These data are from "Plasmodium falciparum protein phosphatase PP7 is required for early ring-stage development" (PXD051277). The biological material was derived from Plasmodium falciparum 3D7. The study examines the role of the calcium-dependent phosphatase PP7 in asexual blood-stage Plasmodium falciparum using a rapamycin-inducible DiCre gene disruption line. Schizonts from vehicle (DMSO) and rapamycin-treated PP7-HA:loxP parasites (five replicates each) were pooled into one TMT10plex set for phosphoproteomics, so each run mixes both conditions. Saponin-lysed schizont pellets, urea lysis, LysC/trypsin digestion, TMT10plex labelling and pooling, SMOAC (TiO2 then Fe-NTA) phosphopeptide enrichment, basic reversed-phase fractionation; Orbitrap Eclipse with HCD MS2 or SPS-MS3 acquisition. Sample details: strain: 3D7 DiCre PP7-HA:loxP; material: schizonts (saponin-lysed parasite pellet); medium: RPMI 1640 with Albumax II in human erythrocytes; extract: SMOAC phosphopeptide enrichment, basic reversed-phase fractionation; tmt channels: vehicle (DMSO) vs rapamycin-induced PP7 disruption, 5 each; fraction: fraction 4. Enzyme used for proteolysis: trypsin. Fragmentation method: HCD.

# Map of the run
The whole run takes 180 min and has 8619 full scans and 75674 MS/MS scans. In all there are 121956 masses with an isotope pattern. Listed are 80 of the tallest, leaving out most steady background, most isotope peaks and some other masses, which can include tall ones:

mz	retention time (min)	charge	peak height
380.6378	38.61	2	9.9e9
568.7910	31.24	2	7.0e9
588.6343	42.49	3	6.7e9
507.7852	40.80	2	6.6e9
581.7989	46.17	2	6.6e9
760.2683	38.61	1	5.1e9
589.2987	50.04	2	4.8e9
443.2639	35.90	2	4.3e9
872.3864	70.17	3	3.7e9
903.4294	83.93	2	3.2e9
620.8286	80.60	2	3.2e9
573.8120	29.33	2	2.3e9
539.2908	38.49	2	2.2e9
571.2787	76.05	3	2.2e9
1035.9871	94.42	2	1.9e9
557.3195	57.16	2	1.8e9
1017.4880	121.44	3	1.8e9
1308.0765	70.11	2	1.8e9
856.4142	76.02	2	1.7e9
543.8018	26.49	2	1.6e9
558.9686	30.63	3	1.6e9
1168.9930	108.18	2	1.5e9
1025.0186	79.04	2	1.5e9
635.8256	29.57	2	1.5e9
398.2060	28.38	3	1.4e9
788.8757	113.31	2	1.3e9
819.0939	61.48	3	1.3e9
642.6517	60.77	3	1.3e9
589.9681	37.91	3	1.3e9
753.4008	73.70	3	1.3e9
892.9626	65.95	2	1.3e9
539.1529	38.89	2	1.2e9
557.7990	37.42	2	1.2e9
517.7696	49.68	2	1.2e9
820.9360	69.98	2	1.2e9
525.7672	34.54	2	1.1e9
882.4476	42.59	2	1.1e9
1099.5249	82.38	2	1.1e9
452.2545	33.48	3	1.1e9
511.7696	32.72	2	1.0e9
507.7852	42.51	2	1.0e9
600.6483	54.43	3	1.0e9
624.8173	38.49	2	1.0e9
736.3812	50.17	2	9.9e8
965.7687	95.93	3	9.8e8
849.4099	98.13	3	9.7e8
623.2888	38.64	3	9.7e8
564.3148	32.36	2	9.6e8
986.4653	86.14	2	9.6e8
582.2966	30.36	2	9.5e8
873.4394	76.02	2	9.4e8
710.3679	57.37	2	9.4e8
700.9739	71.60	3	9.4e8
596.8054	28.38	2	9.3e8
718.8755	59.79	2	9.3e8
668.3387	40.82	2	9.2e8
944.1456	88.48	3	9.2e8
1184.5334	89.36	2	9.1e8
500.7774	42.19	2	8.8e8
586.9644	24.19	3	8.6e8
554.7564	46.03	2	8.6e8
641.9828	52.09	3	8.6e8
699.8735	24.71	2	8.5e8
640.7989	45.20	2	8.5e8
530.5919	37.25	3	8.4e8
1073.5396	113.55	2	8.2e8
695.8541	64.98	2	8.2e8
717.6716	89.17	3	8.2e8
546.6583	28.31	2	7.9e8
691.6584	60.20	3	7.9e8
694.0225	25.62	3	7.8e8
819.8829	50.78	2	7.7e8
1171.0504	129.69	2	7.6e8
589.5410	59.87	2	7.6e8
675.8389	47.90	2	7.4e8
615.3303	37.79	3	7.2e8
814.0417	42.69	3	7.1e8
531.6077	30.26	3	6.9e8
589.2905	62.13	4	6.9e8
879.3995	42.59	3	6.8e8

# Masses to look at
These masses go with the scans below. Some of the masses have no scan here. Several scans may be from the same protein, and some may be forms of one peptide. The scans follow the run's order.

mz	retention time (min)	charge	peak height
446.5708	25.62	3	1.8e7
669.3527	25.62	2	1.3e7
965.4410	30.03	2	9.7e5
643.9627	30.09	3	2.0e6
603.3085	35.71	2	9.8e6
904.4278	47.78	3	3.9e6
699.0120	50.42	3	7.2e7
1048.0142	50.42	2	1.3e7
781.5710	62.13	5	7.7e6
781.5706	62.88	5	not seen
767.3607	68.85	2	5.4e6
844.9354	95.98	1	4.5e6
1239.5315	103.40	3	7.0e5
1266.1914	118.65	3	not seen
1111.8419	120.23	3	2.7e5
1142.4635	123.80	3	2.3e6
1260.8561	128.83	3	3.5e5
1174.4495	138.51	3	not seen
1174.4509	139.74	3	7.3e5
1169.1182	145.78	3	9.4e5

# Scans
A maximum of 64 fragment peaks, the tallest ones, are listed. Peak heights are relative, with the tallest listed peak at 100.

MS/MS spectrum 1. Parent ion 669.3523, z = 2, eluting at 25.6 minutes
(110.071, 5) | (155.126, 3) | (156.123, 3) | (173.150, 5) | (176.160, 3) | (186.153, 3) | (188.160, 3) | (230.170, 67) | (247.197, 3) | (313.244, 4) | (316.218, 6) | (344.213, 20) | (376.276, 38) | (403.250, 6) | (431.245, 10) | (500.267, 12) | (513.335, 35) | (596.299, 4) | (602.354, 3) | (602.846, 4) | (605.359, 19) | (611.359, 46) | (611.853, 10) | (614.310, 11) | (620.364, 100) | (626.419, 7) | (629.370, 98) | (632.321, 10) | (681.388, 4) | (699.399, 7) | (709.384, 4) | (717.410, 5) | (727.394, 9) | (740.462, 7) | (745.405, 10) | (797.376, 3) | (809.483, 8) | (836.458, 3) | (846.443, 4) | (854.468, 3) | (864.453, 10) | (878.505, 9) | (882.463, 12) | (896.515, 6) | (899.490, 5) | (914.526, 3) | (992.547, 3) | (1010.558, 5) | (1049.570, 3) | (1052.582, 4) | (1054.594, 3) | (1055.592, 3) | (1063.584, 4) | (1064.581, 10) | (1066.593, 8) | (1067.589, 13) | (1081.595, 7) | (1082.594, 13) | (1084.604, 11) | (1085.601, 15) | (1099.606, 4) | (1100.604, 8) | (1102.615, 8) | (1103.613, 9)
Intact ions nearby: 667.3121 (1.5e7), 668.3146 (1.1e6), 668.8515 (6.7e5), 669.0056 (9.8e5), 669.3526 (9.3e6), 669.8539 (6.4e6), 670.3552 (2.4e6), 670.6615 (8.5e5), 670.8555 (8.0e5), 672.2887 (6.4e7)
Best hit: (+229.16)-NSS(+79.97)NIHK(+229.16)
Match confidence: 0.99
Competing matches: none found
From: Protein transport protein SEC7, putative (PF3D7_1442900, Q8IL42)
Fragment annotation: {"110.071": "immonium H", "230.170": "whole tag", "316.218": "a1+", "344.213": "b1+", "376.276": "y1+", "403.250": "a2+", "431.245": "b2+", "500.267": "b3-H3PO4+", "513.335": "y2+", "614.310": "b4-H3PO4+", "620.364": "prec-H3PO4++", "626.419": "y3+", "727.394": "b5-H3PO4+", "740.462": "y4+", "809.483": "y5-H3PO4+", "864.453": "b6-H3PO4+", "896.515": "y6-H3PO4+"}

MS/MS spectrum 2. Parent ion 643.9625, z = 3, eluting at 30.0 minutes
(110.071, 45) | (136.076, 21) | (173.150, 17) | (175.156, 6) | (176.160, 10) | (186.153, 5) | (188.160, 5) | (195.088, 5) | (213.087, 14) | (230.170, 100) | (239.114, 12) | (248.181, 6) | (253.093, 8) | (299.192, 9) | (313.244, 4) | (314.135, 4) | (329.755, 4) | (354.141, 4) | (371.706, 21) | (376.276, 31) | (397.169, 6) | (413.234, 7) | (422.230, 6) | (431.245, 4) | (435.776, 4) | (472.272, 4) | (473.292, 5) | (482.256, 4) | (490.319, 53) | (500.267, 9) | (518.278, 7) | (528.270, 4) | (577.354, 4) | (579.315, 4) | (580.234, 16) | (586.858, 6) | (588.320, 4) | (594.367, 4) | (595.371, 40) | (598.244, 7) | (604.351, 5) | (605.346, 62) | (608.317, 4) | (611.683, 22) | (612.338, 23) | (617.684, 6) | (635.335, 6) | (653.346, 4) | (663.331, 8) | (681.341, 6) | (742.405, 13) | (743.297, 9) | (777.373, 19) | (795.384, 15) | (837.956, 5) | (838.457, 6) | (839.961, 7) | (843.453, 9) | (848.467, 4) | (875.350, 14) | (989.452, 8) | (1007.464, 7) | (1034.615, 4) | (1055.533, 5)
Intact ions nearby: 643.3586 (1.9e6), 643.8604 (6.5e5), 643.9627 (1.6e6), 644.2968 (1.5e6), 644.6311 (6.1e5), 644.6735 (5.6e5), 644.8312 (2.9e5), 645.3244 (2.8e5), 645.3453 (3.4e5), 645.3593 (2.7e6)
Best hit: (+229.16)-S(+79.97)NSYNPDTHDNK(+229.16)
Match confidence: 0.98
Competing matches: none found
From: Protein transport protein SEC7, putative (PF3D7_1442900, Q8IL42)
Fragment annotation: {"110.071": "immonium H", "136.076": "immonium Y", "213.087": "int. PD", "230.170": "whole tag", "239.114": "int. TH", "253.093": "int. HD", "314.135": "int. PDT", "354.141": "int. DTH", "371.706": "y4++", "376.276": "y1+", "397.169": "b1+", "413.234": "b2-H3PO4+", "422.230": "y5++", "473.292": "y2-NH3+", "490.319": "y2+", "500.267": "b3-H3PO4+", "528.270": "y7++", "580.234": "b3-H2O+", "588.320": "y3-NH3+", "598.244": "b3+", "605.346": "y3+", "663.331": "b4-H3PO4+", "742.405": "y4+", "743.297": "b4-H2O+", "777.373": "b5-H3PO4+", "843.453": "y5+", "875.350": "b5+", "989.452": "b7-H3PO4+", "1055.533": "y7+"}

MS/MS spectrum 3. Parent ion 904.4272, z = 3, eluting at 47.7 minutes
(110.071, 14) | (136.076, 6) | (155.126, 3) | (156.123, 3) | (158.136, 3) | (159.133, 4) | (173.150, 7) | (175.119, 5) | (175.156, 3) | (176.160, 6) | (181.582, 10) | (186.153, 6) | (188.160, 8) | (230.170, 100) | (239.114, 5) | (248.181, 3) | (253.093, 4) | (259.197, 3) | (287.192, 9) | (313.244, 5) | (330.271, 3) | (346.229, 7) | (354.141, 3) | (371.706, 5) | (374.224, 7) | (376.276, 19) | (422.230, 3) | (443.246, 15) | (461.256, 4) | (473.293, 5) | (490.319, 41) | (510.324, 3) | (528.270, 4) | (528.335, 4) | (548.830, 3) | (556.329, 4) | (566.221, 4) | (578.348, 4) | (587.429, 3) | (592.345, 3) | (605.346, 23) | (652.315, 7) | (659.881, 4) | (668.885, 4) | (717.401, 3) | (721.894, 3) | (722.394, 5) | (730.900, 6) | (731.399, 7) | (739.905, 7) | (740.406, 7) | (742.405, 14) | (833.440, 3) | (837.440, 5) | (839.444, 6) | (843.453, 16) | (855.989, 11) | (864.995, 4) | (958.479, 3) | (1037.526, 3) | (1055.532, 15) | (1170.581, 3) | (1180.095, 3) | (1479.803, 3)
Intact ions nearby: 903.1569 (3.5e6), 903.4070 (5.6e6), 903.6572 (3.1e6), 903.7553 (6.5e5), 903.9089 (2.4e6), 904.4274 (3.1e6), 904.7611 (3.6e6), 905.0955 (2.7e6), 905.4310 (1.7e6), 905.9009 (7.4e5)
Best hit: (+229.16)-GSSIK(+229.16)S(+79.97)NS(+79.97)YNPDTHDNK(+229.16)
Match confidence: 0.30
Competing matches: (+229.16)-GSSIK(+229.16)S(+79.97)NSY(+79.97)NPDTHDNK(+229.16) (confidence 0.25); (+229.16)-GSSIK(+229.16)SNS(+79.97)Y(+79.97)NPDTHDNK(+229.16) (confidence 0.15); (+229.16)-GSS(+79.97)IK(+229.16)SNSY(+79.97)NPDTHDNK(+229.16) (confidence 0.10)
From: Protein transport protein SEC7, putative (PF3D7_1442900, Q8IL42), if the peptide is right
Fragment annotation (best match): {"110.071": "immonium H", "136.076": "immonium Y", "230.170": "whole tag", "239.114": "int. TH", "253.093": "int. HD", "259.197": "a1+", "287.192": "b1+", "346.229": "a2+", "354.141": "int. DTH", "371.706": "y4++", "374.224": "b2+", "376.276": "y1+", "422.230": "y5++", "443.246": "b3-H2O+", "461.256": "b3+", "473.293": "y2-NH3+", "490.319": "y2+", "528.270": "y7++", "556.329": "b4-H2O+", "566.221": "int. PDTHD", "605.346": "y3+", "742.405": "y4+", "843.453": "y5+", "958.479": "y6+", "1037.526": "y7-H2O+", "1055.532": "y7+"}

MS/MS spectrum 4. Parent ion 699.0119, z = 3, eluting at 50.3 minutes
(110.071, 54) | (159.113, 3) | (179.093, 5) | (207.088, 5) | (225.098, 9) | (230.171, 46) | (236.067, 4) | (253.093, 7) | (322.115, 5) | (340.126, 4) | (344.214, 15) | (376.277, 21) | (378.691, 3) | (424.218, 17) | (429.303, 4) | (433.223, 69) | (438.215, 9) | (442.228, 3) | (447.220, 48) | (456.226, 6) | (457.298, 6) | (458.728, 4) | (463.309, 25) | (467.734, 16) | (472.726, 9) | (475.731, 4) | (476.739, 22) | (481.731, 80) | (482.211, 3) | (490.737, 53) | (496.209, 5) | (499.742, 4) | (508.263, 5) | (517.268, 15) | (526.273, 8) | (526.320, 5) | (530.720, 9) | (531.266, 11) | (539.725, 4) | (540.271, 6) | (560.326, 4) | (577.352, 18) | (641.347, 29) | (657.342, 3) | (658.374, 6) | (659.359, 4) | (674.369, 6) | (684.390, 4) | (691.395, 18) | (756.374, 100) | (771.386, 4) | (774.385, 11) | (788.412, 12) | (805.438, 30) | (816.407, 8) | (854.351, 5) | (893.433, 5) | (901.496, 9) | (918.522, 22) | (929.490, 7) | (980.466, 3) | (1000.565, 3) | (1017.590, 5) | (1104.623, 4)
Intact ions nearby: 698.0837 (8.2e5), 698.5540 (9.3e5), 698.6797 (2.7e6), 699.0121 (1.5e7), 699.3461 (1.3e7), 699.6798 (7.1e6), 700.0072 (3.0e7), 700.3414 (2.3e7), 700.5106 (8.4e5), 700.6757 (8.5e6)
Best hit: (+229.16)-NIS(+79.97)DDHSVLNNNSK(+229.16)
Match confidence: 0.99
Competing matches: none found
From: Protein transport protein SEC7, putative (PF3D7_1442900, Q8IL42)
Fragment annotation: {"110.071": "immonium H", "207.088": "int. HS-H2O", "225.098": "int. HS", "230.171": "whole tag", "253.093": "int. DH", "322.115": "int. DHS-H2O", "340.126": "int. DHS", "344.214": "b1+", "376.277": "y1+", "429.303": "a2+", "447.220": "b6-H3PO4++", "457.298": "b2+", "463.309": "y2+", "490.737": "b7-H3PO4++", "496.209": "b6++", "526.320": "b3-H3PO4+", "530.720": "b7-H2O++", "539.725": "b7++", "540.271": "b8-H3PO4++", "560.326": "y3-NH3+", "577.352": "y3+", "641.347": "b4-H3PO4+", "674.369": "y4-NH3+", "691.395": "y4+", "756.374": "b5-H3PO4+", "788.412": "y5-NH3+", "805.438": "y5+", "854.351": "b5+", "893.433": "b6-H3PO4+", "901.496": "y6-NH3+", "918.522": "y6+", "980.466": "b7-H3PO4+", "1000.565": "y7-NH3+", "1017.590": "y7+", "1104.623": "y8+"}

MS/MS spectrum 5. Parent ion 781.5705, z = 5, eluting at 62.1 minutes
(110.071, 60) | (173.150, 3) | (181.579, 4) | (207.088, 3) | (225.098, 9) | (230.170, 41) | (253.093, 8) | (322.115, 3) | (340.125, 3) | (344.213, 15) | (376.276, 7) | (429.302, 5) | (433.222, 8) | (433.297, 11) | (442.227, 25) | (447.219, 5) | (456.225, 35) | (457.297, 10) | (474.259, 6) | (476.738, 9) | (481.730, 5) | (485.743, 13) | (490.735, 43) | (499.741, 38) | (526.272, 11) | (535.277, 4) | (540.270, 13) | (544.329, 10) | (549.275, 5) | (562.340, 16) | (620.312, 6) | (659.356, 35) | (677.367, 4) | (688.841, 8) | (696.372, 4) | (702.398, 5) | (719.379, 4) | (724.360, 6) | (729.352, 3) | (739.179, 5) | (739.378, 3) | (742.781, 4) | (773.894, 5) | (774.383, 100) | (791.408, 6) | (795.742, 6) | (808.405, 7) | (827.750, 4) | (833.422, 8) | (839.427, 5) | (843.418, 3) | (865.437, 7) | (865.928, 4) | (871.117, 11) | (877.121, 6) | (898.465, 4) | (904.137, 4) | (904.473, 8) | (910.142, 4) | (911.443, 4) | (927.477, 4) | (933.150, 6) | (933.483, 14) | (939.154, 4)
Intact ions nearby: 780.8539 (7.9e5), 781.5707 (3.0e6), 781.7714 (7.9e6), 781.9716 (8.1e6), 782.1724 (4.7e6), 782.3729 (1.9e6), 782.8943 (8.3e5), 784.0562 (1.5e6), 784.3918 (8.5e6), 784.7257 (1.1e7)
Best hit: (+229.16)-NISDDHSVLNNNS(+79.97)K(+229.16)NS(+79.97)VAHYERNDEGK(+229.16)
Match confidence: 0.45
Competing matches: (+229.16)-NISDDHS(+79.97)VLNNNSK(+229.16)NS(+79.97)VAHYERNDEGK(+229.16) (confidence 0.40); (+229.16)-NISDDHS(+79.97)VLNNNS(+79.97)K(+229.16)NSVAHYERNDEGK(+229.16) (confidence 0.10)
From: Protein transport protein SEC7, putative (PF3D7_1442900, Q8IL42)
Fragment annotation (best match): {"110.071": "immonium H", "207.088": "int. HS-H2O", "225.098": "int. HS", "230.170": "whole tag", "253.093": "int. DH", "322.115": "int. DHS-H2O", "340.125": "int. DHS", "344.213": "b1+", "376.276": "y1+", "429.302": "a2+", "433.297": "y2+", "447.219": "b6-H2O++", "456.225": "b6++", "457.297": "b2+", "474.259": "y6++", "490.735": "b7-H2O++", "499.741": "b7++", "540.270": "b8-H2O++", "544.329": "b3+", "549.275": "b8++", "562.340": "y3+", "620.312": "y8++", "659.356": "b4+", "677.367": "y4+", "688.841": "y9++", "724.360": "y10++", "773.894": "y11++", "774.383": "b5+", "791.408": "y5+", "808.405": "y12-H3PO4++", "911.443": "b6+"}

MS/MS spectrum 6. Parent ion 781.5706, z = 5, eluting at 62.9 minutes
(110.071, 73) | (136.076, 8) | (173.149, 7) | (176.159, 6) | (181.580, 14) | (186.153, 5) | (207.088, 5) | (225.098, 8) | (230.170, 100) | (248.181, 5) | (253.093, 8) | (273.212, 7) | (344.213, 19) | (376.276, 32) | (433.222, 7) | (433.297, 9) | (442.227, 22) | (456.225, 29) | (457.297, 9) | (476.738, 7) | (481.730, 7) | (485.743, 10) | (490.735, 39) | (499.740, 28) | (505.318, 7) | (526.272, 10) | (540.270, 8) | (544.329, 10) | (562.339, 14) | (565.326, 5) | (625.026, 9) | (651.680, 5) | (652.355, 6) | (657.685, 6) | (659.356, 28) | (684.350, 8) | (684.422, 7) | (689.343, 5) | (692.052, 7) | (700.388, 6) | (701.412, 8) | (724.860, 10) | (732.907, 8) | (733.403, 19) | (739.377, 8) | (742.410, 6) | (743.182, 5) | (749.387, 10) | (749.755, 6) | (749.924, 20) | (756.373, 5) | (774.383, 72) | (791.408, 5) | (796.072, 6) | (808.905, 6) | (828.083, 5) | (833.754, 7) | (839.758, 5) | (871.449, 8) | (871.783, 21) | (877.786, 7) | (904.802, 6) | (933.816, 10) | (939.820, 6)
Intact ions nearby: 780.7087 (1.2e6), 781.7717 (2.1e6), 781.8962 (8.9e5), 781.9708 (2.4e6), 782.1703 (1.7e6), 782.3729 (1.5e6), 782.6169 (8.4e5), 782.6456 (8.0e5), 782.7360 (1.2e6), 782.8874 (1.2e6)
Best hit: (+229.16)-NISDDHS(+79.97)VLNNNSK(+229.16)NSVAHY(+79.97)ERNDEGK(+229.16)
Match confidence: 0.30
Competing matches: (+229.16)-NISDDHS(+79.97)VLNNNS(+79.97)K(+229.16)NSVAHYERNDEGK(+229.16) (confidence 0.30); (+229.16)-NISDDHS(+79.97)VLNNNSK(+229.16)NS(+79.97)VAHYERNDEGK(+229.16) (confidence 0.25); (+229.16)-NISDDHSVLNNNS(+79.97)K(+229.16)NSVAHY(+79.97)ERNDEGK(+229.16) (confidence 0.05)
From: Protein transport protein SEC7, putative (PF3D7_1442900, Q8IL42)
Fragment annotation (best match): {"110.071": "immonium H", "136.076": "immonium Y", "225.098": "int. DH-CO", "230.170": "whole tag", "253.093": "int. DH", "344.213": "b1+", "376.276": "y1+", "433.297": "y2+", "456.225": "b6++", "457.297": "b2+", "490.735": "b7-H3PO4++", "540.270": "b8-H3PO4++", "544.329": "b3+", "562.339": "y3+", "659.356": "b4+", "756.373": "b5-H2O+", "774.383": "b5+", "791.408": "y5+"}

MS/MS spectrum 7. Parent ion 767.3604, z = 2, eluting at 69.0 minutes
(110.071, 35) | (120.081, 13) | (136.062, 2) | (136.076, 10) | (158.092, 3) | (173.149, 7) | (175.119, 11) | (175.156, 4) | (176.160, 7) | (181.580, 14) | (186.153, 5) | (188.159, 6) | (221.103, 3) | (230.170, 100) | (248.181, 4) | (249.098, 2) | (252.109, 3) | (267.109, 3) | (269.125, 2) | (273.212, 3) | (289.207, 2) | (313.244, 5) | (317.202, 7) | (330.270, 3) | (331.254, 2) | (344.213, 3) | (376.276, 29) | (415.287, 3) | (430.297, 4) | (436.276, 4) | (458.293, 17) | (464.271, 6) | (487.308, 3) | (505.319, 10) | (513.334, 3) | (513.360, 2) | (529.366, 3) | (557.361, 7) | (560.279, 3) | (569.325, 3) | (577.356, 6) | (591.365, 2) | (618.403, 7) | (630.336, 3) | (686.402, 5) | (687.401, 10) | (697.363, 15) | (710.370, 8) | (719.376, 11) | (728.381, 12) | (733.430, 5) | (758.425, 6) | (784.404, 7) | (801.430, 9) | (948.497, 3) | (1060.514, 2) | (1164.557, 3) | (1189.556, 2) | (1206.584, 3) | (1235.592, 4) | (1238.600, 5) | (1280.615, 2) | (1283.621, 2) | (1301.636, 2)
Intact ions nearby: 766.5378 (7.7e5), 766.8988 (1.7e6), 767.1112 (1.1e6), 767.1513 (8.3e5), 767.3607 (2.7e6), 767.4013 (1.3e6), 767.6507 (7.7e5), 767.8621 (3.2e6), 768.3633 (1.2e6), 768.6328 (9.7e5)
Best hit: (+229.16)-SFLTS(+79.97)ENAAER
Match confidence: 0.50
Competing matches: (+229.16)-SFLT(+79.97)SENAAER (confidence 0.40)
From: Protein transport protein SEC7, putative (PF3D7_1442900, Q8IL42)
Fragment annotation (best match): {"120.081": "immonium F", "158.092": "y1-NH3+", "175.119": "y1+", "230.170": "whole tag", "289.207": "a1+", "317.202": "b1+", "436.276": "a2+", "464.271": "b2+", "560.279": "y5+", "577.356": "b3+"}

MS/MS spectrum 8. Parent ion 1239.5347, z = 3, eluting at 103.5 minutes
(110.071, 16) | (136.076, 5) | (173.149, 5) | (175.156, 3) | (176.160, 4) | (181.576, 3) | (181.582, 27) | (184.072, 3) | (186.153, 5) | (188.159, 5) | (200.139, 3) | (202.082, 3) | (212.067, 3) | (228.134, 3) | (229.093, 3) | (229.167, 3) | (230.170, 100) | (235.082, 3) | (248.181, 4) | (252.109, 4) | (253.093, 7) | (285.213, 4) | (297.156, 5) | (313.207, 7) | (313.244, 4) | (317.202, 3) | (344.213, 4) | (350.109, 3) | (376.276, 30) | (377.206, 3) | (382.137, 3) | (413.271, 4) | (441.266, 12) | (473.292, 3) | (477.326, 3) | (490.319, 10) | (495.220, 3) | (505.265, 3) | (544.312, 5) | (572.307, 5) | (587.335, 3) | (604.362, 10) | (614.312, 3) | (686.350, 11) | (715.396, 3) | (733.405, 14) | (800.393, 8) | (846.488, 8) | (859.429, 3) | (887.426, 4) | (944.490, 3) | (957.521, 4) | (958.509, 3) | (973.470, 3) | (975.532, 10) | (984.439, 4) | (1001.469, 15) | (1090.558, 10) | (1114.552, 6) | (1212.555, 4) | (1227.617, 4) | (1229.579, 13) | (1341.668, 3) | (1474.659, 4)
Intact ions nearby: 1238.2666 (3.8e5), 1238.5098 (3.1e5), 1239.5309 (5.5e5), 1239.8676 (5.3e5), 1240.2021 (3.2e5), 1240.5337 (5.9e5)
Best hit: (+229.16)-M(+15.99)QMNNSNIDMNLS(+79.97)NIS(+79.97)YNHDELENNK(+229.16)
Match confidence: 0.25
Competing matches: (+229.16)-M(+15.99)QMNNS(+79.97)NIDMNLSNIS(+79.97)YNHDELENNK(+229.16) (confidence 0.20); (+229.16)-M(+15.99)QMNNS(+79.97)NIDMNLS(+79.97)NISYNHDELENNK(+229.16) (confidence 0.20); (+229.16)-M(+15.99)QMNNSNIDMNLS(+79.97)NISY(+79.97)NHDELENNK(+229.16) (confidence 0.10)
From: Protein transport protein SEC7, putative (PF3D7_1442900, Q8IL42), if the peptide is right
Fragment annotation (best match): {"110.071": "immonium H", "136.076": "immonium Y", "230.170": "whole tag", "376.276": "y1+", "377.206": "b1+", "382.137": "int. HDE", "441.266": "b2-CH4SO+", "473.292": "y2-NH3+", "490.319": "y2+", "495.220": "int. HDEL", "505.265": "b2+", "572.307": "b3-CH4SO+", "587.335": "y3-NH3+", "604.362": "y3+", "614.312": "y8++", "686.350": "b4-CH4SO+", "715.396": "y4-H2O+", "733.405": "y4+", "800.393": "b5-CH4SO+", "846.488": "y5+", "887.426": "b6-CH4SO+", "957.521": "y6-H2O+", "958.509": "y6-NH3+", "975.532": "y6+", "984.439": "y14-H3PO4++", "1001.469": "b7-CH4SO+", "1090.558": "y7+", "1114.552": "b8-CH4SO+", "1227.617": "y8+", "1229.579": "b9-CH4SO+", "1341.668": "y9+", "1474.659": "b11-CH4SO+"}

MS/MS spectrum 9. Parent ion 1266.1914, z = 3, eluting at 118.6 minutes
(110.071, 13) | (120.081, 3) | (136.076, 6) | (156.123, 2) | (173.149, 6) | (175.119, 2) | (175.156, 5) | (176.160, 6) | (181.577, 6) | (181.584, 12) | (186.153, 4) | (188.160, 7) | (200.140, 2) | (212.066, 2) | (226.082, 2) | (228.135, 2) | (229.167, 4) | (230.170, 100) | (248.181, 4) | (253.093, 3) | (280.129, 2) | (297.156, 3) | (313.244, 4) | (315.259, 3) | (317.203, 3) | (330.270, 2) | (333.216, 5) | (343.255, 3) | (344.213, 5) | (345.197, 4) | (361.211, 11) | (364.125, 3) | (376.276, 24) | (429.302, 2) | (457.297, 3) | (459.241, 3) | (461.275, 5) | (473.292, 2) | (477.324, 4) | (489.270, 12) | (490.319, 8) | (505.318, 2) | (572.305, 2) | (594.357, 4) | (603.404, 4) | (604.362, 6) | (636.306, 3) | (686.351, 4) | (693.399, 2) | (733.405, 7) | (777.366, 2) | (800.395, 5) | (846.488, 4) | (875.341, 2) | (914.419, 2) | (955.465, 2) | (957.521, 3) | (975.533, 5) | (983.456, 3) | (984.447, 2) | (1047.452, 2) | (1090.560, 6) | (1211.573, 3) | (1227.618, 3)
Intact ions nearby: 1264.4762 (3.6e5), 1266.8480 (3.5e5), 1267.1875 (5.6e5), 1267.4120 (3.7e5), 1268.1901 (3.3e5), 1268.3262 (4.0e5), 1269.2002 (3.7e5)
Best hit: (+229.16)-MQM(+15.99)NNS(+79.97)NIDMNLS(+79.97)NIS(+79.97)YNHDELENNK(+229.16)
Match confidence: 0.40
Competing matches: (+229.16)-MQM(+15.99)NNS(+79.97)NIDMNLS(+79.97)NISY(+79.97)NHDELENNK(+229.16) (confidence 0.25); (+229.16)-MQM(+15.99)NNS(+79.97)NIDMNLSNIS(+79.97)Y(+79.97)NHDELENNK(+229.16) (confidence 0.25)
From: Protein transport protein SEC7, putative (PF3D7_1442900, Q8IL42)
Fragment annotation (best match): {"110.071": "immonium H", "136.076": "immonium Y", "230.170": "whole tag", "333.216": "a1+", "361.211": "b1+", "376.276": "y1+", "461.275": "a2+", "473.292": "y2-NH3+", "489.270": "b2+", "490.319": "y2+", "572.305": "b3-CH4SO+", "604.362": "y3+", "636.306": "b3+", "686.351": "b4-CH4SO+", "733.405": "y4+", "800.395": "b5-CH4SO+", "846.488": "y5+", "957.521": "y6-H2O+", "975.533": "y6+", "984.447": "y14-H3PO4++", "1047.452": "b7-H3PO4+", "1090.560": "y7+", "1227.618": "y8+"}

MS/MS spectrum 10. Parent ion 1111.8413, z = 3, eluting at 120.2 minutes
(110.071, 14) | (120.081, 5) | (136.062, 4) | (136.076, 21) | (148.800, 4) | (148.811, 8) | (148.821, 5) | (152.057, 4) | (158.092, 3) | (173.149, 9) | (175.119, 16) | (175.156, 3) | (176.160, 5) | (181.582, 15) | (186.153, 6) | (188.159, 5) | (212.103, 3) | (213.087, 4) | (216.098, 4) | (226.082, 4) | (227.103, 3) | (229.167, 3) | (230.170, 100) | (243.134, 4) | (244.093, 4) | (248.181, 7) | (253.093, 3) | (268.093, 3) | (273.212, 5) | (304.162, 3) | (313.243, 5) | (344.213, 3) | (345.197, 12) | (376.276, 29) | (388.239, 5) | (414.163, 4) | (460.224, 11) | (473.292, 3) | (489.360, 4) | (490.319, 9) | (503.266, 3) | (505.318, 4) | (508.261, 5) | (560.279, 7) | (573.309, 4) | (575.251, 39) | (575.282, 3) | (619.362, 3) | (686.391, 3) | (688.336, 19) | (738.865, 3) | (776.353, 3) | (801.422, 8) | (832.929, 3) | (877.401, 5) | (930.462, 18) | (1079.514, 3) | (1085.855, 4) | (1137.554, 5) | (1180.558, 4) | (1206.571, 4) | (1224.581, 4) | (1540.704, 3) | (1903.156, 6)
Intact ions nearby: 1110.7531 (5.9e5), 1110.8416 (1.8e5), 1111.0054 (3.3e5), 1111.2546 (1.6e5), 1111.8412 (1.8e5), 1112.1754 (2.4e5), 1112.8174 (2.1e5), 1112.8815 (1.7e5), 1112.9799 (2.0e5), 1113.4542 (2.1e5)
Best hit: (+229.16)-DDDIIEYSSSLYENRS(+79.97)FLTSENAAER
Match confidence: 0.50
Competing matches: (+229.16)-DDDIIEYSSS(+79.97)LYENRSFLTSENAAER (confidence 0.20); (+229.16)-DDDIIEYSS(+79.97)SLYENRSFLTSENAAER (confidence 0.15); (+229.16)-DDDIIEYSSSLY(+79.97)ENRSFLTSENAAER (confidence 0.10)
From: Protein transport protein SEC7, putative (PF3D7_1442900, Q8IL42)
Fragment annotation (best match): {"120.081": "immonium F", "136.076": "immonium Y", "158.092": "y1-NH3+", "175.119": "y1+", "230.170": "whole tag", "304.162": "y2+", "345.197": "b1+", "460.224": "b2+", "560.279": "y5+", "575.251": "b3+", "688.336": "b4+", "738.865": "y13-H3PO4++", "776.353": "y7+", "801.422": "b5+", "877.401": "y8+", "930.462": "b6+", "1137.554": "y10+", "1180.558": "b8+", "1206.571": "y11-H3PO4+"}

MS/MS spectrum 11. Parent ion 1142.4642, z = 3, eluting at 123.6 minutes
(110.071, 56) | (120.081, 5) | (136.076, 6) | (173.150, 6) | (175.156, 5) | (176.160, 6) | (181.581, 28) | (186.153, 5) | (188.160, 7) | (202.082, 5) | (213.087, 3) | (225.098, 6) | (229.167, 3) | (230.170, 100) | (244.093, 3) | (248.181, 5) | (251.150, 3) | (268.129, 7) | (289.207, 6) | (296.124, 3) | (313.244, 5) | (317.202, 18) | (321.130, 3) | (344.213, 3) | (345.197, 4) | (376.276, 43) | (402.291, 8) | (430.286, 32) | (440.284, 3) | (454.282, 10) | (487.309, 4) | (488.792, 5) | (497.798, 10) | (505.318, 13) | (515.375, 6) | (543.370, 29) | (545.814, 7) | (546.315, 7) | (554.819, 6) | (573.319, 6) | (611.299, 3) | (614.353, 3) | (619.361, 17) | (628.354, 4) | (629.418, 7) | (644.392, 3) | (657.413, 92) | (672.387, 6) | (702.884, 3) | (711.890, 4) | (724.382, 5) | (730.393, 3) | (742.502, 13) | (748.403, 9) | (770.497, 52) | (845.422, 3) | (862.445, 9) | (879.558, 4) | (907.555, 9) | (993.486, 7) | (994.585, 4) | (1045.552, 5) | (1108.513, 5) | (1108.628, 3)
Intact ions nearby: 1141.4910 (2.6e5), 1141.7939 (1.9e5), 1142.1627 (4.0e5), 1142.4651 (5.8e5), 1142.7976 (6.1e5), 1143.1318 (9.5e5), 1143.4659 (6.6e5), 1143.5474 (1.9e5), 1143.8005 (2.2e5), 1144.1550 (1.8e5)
Best hit: (+229.16)-SLINIHSNFT(+79.97)T(+79.97)EES(+79.97)C(+57.02)DDMNENEK(+229.16)
Match confidence: 0.95
Competing matches: none found
From: Protein transport protein SEC7, putative (PF3D7_1442900, Q8IL42)
Fragment annotation: {"110.071": "immonium H", "120.081": "immonium F", "202.082": "int. SN", "225.098": "int. HS", "230.170": "whole tag", "244.093": "int. NE", "251.150": "int. IH", "289.207": "a1+", "317.202": "b1+", "376.276": "y1+", "402.291": "a2+", "430.286": "b2+", "454.282": "b6++", "487.309": "y2-H2O+", "488.792": "b7-H2O++", "497.798": "b7++", "505.318": "y2+", "515.375": "a3+", "543.370": "b3+", "545.814": "b8-H2O++", "546.315": "b8-H2O++ 13C", "554.819": "b8++", "619.361": "y3+", "628.354": "b9++", "629.418": "a4+", "657.413": "b4+", "730.393": "y4-H2O+", "742.502": "a5+", "748.403": "y4+", "770.497": "b5+", "845.422": "y5-NH3+", "862.445": "y5+", "879.558": "a6+", "907.555": "b6+", "993.486": "y6+", "994.585": "b7+", "1108.513": "y7+", "1108.628": "b8+"}

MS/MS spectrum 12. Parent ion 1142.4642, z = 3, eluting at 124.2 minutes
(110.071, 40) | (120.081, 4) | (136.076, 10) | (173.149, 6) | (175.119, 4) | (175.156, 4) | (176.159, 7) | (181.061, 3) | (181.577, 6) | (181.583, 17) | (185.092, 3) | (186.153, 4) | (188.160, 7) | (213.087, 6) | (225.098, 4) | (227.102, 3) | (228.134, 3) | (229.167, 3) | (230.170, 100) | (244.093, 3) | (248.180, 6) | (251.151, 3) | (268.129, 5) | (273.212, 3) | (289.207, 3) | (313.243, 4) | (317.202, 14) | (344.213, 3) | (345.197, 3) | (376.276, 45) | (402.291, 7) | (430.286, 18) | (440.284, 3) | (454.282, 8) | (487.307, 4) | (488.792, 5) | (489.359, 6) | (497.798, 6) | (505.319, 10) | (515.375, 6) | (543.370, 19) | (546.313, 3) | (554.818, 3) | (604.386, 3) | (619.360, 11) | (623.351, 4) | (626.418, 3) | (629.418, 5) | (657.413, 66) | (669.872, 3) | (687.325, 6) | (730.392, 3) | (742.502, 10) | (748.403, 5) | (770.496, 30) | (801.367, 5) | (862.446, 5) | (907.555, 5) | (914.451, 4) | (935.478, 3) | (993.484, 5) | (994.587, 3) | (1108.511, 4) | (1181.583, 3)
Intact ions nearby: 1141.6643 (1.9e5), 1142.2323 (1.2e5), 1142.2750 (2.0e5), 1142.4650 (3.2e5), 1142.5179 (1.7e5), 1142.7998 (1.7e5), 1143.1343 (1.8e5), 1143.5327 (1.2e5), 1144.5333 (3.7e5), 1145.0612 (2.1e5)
The same precursor as scan 11. Recurring here: scan 11's b8++, y1+, y2+, y3+, y4+, y5+, y6+ and y7+.
Best hit: (+229.16)-SLINIHSNFT(+79.97)T(+79.97)EES(+79.97)C(+57.02)DDMNENEK(+229.16)
Match confidence: 0.95
Competing matches: none found
From: Protein transport protein SEC7, putative (PF3D7_1442900, Q8IL42)
Fragment annotation: {"110.071": "immonium H", "120.081": "immonium F", "225.098": "int. HS", "228.134": "int. IN", "230.170": "whole tag", "244.093": "int. NE", "251.151": "int. IH", "289.207": "a1+", "317.202": "b1+", "376.276": "y1+", "402.291": "a2+", "430.286": "b2+", "454.282": "b6++", "487.307": "y2-H2O+", "488.792": "b7-H2O++", "497.798": "b7++", "505.319": "y2+", "515.375": "a3+", "543.370": "b3+", "554.818": "b8++", "619.360": "y3+", "629.418": "a4+", "657.413": "b4+", "669.872": "b10-H3PO4++", "730.392": "y4-H2O+", "742.502": "a5+", "748.403": "y4+", "770.496": "b5+", "862.446": "y5+", "907.555": "b6+", "993.484": "y6+", "994.587": "b7+", "1108.511": "y7+"}

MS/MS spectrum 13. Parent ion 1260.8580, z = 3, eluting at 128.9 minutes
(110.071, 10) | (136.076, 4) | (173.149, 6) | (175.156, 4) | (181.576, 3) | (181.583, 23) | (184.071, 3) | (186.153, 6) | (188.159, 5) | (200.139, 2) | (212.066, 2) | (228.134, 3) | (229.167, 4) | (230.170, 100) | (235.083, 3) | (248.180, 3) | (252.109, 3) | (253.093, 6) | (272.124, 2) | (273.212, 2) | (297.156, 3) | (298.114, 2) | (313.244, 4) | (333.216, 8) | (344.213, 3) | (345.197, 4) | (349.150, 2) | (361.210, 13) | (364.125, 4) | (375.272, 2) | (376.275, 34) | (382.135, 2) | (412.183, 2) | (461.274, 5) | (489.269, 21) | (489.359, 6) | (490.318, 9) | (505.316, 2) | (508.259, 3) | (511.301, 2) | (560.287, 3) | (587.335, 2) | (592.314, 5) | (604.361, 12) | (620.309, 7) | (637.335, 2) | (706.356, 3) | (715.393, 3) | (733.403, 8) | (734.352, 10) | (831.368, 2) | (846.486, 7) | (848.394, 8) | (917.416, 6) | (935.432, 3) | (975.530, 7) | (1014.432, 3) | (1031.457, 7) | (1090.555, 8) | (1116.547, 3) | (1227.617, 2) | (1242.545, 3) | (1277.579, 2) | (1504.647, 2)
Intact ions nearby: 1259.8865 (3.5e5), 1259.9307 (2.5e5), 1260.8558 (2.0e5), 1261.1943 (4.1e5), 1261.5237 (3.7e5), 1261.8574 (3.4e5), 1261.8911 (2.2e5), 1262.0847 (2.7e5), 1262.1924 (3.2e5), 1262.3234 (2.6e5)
Best hit: (+229.16)-MQMNNSNIDMNLS(+79.97)NIS(+79.97)Y(+79.97)NHDELENNK(+229.16)
Match confidence: 0.30
Competing matches: (+229.16)-MQMNNS(+79.97)NIDMNLS(+79.97)NIS(+79.97)YNHDELENNK(+229.16) (confidence 0.25); (+229.16)-MQMNNS(+79.97)NIDMNLSNIS(+79.97)Y(+79.97)NHDELENNK(+229.16) (confidence 0.15); (+229.16)-MQMNNS(+79.97)NIDMNLS(+79.97)NISY(+79.97)NHDELENNK(+229.16) (confidence 0.15)
From: Protein transport protein SEC7, putative (PF3D7_1442900, Q8IL42)
Fragment annotation (best match): {"110.071": "immonium H", "136.076": "immonium Y", "200.139": "int. NI-CO", "228.134": "int. NI", "230.170": "whole tag", "252.109": "int. NH", "253.093": "int. HD", "333.216": "a1+", "361.210": "b1+", "364.125": "int. HDE-H2O", "376.275": "y1+", "382.135": "int. HDE", "461.274": "a2+", "489.269": "b2+", "490.318": "y2+", "587.335": "y3-NH3+", "592.314": "a3+", "604.361": "y3+", "620.309": "b3+", "706.356": "a4+", "715.393": "y4-H2O+", "733.403": "y4+", "734.352": "b4+", "831.368": "b5-NH3+", "846.486": "y5+", "848.394": "b5+", "917.416": "b6-H2O+", "935.432": "b6+", "975.530": "y6+", "1031.457": "b7-H2O+", "1090.555": "y7+", "1227.617": "y8+", "1277.579": "b9+", "1504.647": "b11-H2O+"}

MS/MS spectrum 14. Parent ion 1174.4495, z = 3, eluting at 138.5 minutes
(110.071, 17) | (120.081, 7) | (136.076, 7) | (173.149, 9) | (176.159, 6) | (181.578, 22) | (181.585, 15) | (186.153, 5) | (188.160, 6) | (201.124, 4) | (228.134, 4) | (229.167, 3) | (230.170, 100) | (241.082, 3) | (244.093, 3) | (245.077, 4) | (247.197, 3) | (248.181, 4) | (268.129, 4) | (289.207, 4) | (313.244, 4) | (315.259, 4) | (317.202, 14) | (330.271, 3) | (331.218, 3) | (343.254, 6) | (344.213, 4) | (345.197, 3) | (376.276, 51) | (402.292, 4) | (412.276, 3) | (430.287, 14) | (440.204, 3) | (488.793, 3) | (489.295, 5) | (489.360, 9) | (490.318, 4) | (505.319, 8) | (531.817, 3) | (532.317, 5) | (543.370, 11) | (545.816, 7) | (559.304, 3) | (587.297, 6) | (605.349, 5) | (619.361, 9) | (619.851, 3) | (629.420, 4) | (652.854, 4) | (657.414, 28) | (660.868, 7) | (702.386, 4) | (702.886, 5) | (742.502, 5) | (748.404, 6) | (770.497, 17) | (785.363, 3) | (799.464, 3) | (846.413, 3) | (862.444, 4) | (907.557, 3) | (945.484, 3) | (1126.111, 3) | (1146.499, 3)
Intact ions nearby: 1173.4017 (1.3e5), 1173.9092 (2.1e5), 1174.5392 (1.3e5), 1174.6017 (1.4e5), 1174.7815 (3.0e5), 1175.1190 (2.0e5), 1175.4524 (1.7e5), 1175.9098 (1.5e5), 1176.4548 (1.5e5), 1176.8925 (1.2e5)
Relative to scan 11, this peptide measures about 95.96 Da heavier. The peaks in common include scan 11's b4+, b5+, b6+, y1+, y2+, y3+, y4+ and y5+.
Best hit: (+229.16)-SLINIHS(+79.97)NFT(+79.97)T(+79.97)EES(+79.97)C(+57.02)DDM(+15.99)NENEK(+229.16)
Match confidence: 0.98
Competing matches: none found
From: Protein transport protein SEC7, putative (PF3D7_1442900, Q8IL42)
Fragment annotation: {"110.071": "immonium H", "120.081": "immonium F", "230.170": "whole tag", "289.207": "a1+", "317.202": "b1+", "376.276": "y1+", "402.292": "a2+", "412.276": "b2-H2O+", "430.287": "b2+", "488.793": "b7-H3PO4++", "505.319": "y2+", "543.370": "b3+", "545.816": "b8-H3PO4++", "619.361": "y3+", "629.420": "a4+", "657.414": "b4+", "742.502": "a5+", "748.404": "y4+", "770.497": "b5+", "862.444": "y5+", "907.557": "b6+", "945.484": "y6-CH4SO+"}

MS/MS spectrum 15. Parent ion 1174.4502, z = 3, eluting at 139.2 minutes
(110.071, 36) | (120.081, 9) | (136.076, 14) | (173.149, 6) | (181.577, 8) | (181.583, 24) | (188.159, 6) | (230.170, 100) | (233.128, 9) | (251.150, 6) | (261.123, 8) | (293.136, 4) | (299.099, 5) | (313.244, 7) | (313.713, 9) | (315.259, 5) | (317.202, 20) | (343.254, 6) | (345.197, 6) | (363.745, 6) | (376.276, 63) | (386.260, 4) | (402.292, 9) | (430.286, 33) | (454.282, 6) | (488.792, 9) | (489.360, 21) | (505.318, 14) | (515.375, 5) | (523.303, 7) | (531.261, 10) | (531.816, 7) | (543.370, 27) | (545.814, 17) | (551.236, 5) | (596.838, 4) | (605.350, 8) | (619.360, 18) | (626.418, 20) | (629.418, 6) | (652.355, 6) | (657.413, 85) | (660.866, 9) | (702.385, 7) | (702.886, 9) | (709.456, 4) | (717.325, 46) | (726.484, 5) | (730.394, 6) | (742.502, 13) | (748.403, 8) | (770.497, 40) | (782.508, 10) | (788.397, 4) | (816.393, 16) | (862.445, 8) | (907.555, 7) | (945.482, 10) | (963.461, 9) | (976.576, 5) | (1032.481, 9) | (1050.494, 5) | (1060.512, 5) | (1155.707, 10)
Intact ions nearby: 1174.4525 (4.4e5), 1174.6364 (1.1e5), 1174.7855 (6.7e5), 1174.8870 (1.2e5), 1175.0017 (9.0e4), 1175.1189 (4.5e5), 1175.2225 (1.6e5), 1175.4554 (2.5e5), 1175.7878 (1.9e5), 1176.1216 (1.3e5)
The same precursor as scan 14. Recurring here: that scan's b4+, b5+, b6+, y1+, y2+, y3+, y4+ and y5+.
Best hit: (+229.16)-SLINIHS(+79.97)NFT(+79.97)T(+79.97)EES(+79.97)C(+57.02)DDM(+15.99)NENEK(+229.16)
Match confidence: 0.99
Competing matches: none found
From: Protein transport protein SEC7, putative (PF3D7_1442900, Q8IL42)
Fragment annotation: {"110.071": "immonium H", "120.081": "immonium F", "230.170": "whole tag", "251.150": "int. IH", "317.202": "b1+", "376.276": "y1+", "402.292": "a2+", "430.286": "b2+", "454.282": "b6++", "488.792": "b7-H3PO4++", "505.318": "y2+", "515.375": "a3+", "543.370": "b3+", "545.814": "b8-H3PO4++", "619.360": "y3+", "629.418": "a4+", "657.413": "b4+", "730.394": "y4-H2O+", "742.502": "a5+", "748.403": "y4+", "770.497": "b5+", "862.445": "y5+", "907.555": "b6+", "945.482": "y6-CH4SO+", "976.576": "b7-H3PO4+", "1060.512": "y7-CH4SO+"}

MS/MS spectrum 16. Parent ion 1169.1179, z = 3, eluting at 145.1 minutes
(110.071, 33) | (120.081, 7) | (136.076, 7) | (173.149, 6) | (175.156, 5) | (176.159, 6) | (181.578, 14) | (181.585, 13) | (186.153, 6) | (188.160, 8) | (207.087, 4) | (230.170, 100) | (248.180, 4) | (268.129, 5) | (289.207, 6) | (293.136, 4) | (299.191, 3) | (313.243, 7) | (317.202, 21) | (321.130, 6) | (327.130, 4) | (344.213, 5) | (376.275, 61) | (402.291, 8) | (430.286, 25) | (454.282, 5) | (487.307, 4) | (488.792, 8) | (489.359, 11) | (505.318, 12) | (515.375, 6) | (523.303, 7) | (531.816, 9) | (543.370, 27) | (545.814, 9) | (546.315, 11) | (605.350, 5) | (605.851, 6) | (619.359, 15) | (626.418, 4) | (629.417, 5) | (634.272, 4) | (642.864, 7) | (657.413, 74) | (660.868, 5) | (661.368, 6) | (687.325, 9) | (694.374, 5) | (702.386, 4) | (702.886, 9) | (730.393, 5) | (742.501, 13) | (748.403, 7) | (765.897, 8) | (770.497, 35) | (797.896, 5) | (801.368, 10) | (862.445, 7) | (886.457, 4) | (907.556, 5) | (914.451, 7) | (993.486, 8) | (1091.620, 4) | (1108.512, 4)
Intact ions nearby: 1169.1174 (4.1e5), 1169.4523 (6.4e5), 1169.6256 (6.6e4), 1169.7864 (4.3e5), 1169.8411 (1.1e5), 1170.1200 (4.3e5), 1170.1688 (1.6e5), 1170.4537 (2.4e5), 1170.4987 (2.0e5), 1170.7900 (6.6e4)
Relative to scan 11, this peptide measures about 79.96 Da heavier. Recurring here: scan 11's b6++, y1+, y2+, y3+, y4+, y5+, y6+ and y7+.
Best hit: (+229.16)-SLINIHS(+79.97)NFT(+79.97)T(+79.97)EES(+79.97)C(+57.02)DDMNENEK(+229.16)
Match confidence: 0.99
Competing matches: none found
From: Protein transport protein SEC7, putative (PF3D7_1442900, Q8IL42)
Fragment annotation: {"110.071": "immonium H", "120.081": "immonium F", "230.170": "whole tag", "289.207": "a1+", "317.202": "b1+", "376.275": "y1+", "402.291": "a2+", "430.286": "b2+", "454.282": "b6++", "487.307": "y2-H2O+", "488.792": "b7-H3PO4++", "505.318": "y2+", "515.375": "a3+", "543.370": "b3+", "545.814": "b8-H3PO4++", "546.315": "b8-H3PO4++ 13C", "619.359": "y3+", "629.417": "a4+", "657.413": "b4+", "730.393": "y4-H2O+", "742.501": "a5+", "748.403": "y4+", "770.497": "b5+", "862.445": "y5+", "907.556": "b6+", "993.486": "y6+", "1108.512": "y7+"}

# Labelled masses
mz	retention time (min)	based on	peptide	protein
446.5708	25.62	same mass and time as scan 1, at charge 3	(+229.16)-NSS(+79.97)NIHK(+229.16)	Protein transport protein SEC7, putative (Q8IL42)
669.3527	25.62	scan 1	(+229.16)-NSS(+79.97)NIHK(+229.16)	Protein transport protein SEC7, putative (Q8IL42)
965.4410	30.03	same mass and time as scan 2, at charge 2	(+229.16)-S(+79.97)NSYNPDTHDNK(+229.16)	Protein transport protein SEC7, putative (Q8IL42)
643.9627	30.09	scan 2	(+229.16)-S(+79.97)NSYNPDTHDNK(+229.16)	Protein transport protein SEC7, putative (Q8IL42)
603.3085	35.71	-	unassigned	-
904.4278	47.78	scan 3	(+229.16)-GSSIK(+229.16)S(+79.97)NS(+79.97)YNPDTHDNK(+229.16) (only a guess)	Protein transport protein SEC7, putative (Q8IL42), if the peptide is right
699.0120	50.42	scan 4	(+229.16)-NIS(+79.97)DDHSVLNNNSK(+229.16)	Protein transport protein SEC7, putative (Q8IL42)
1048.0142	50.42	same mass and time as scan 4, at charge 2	(+229.16)-NIS(+79.97)DDHSVLNNNSK(+229.16)	Protein transport protein SEC7, putative (Q8IL42)
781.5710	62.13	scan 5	(+229.16)-NISDDHSVLNNNS(+79.97)K(+229.16)NS(+79.97)VAHYERNDEGK(+229.16) (site uncertain)	Protein transport protein SEC7, putative (Q8IL42)
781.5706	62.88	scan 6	(+229.16)-NISDDHS(+79.97)VLNNNSK(+229.16)NSVAHY(+79.97)ERNDEGK(+229.16) (site uncertain)	Protein transport protein SEC7, putative (Q8IL42)
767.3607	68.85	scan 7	(+229.16)-SFLTS(+79.97)ENAAER (site uncertain)	Protein transport protein SEC7, putative (Q8IL42)
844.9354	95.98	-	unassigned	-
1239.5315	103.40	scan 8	(+229.16)-M(+15.99)QMNNSNIDMNLS(+79.97)NIS(+79.97)YNHDELENNK(+229.16) (only a guess)	Protein transport protein SEC7, putative (Q8IL42), if the peptide is right
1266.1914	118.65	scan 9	(+229.16)-MQM(+15.99)NNS(+79.97)NIDMNLS(+79.97)NIS(+79.97)YNHDELENNK(+229.16) (site uncertain)	Protein transport protein SEC7, putative (Q8IL42)
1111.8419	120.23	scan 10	(+229.16)-DDDIIEYSSSLYENRS(+79.97)FLTSENAAER (site uncertain)	Protein transport protein SEC7, putative (Q8IL42)
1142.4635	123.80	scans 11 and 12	(+229.16)-SLINIHSNFT(+79.97)T(+79.97)EES(+79.97)C(+57.02)DDMNENEK(+229.16)	Protein transport protein SEC7, putative (Q8IL42)
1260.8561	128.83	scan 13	(+229.16)-MQMNNSNIDMNLS(+79.97)NIS(+79.97)Y(+79.97)NHDELENNK(+229.16) (site uncertain)	Protein transport protein SEC7, putative (Q8IL42)
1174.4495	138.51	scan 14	(+229.16)-SLINIHS(+79.97)NFT(+79.97)T(+79.97)EES(+79.97)C(+57.02)DDM(+15.99)NENEK(+229.16)	Protein transport protein SEC7, putative (Q8IL42)
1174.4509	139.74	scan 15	(+229.16)-SLINIHS(+79.97)NFT(+79.97)T(+79.97)EES(+79.97)C(+57.02)DDM(+15.99)NENEK(+229.16)	Protein transport protein SEC7, putative (Q8IL42)
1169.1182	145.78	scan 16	(+229.16)-SLINIHS(+79.97)NFT(+79.97)T(+79.97)EES(+79.97)C(+57.02)DDMNENEK(+229.16)	Protein transport protein SEC7, putative (Q8IL42)

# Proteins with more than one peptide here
- Scans 1, 2, 4, 5, 6, 7, 9, 10, 11, 12, 13, 14, 15 and 16: 8 peptides of Protein transport protein SEC7, putative (PF3D7_1442900, Q8IL42). These scans cover residues 954-979, 985-1045 and 1116-1149 of its 3384 residues. Scans 3 and 8 may belong here too.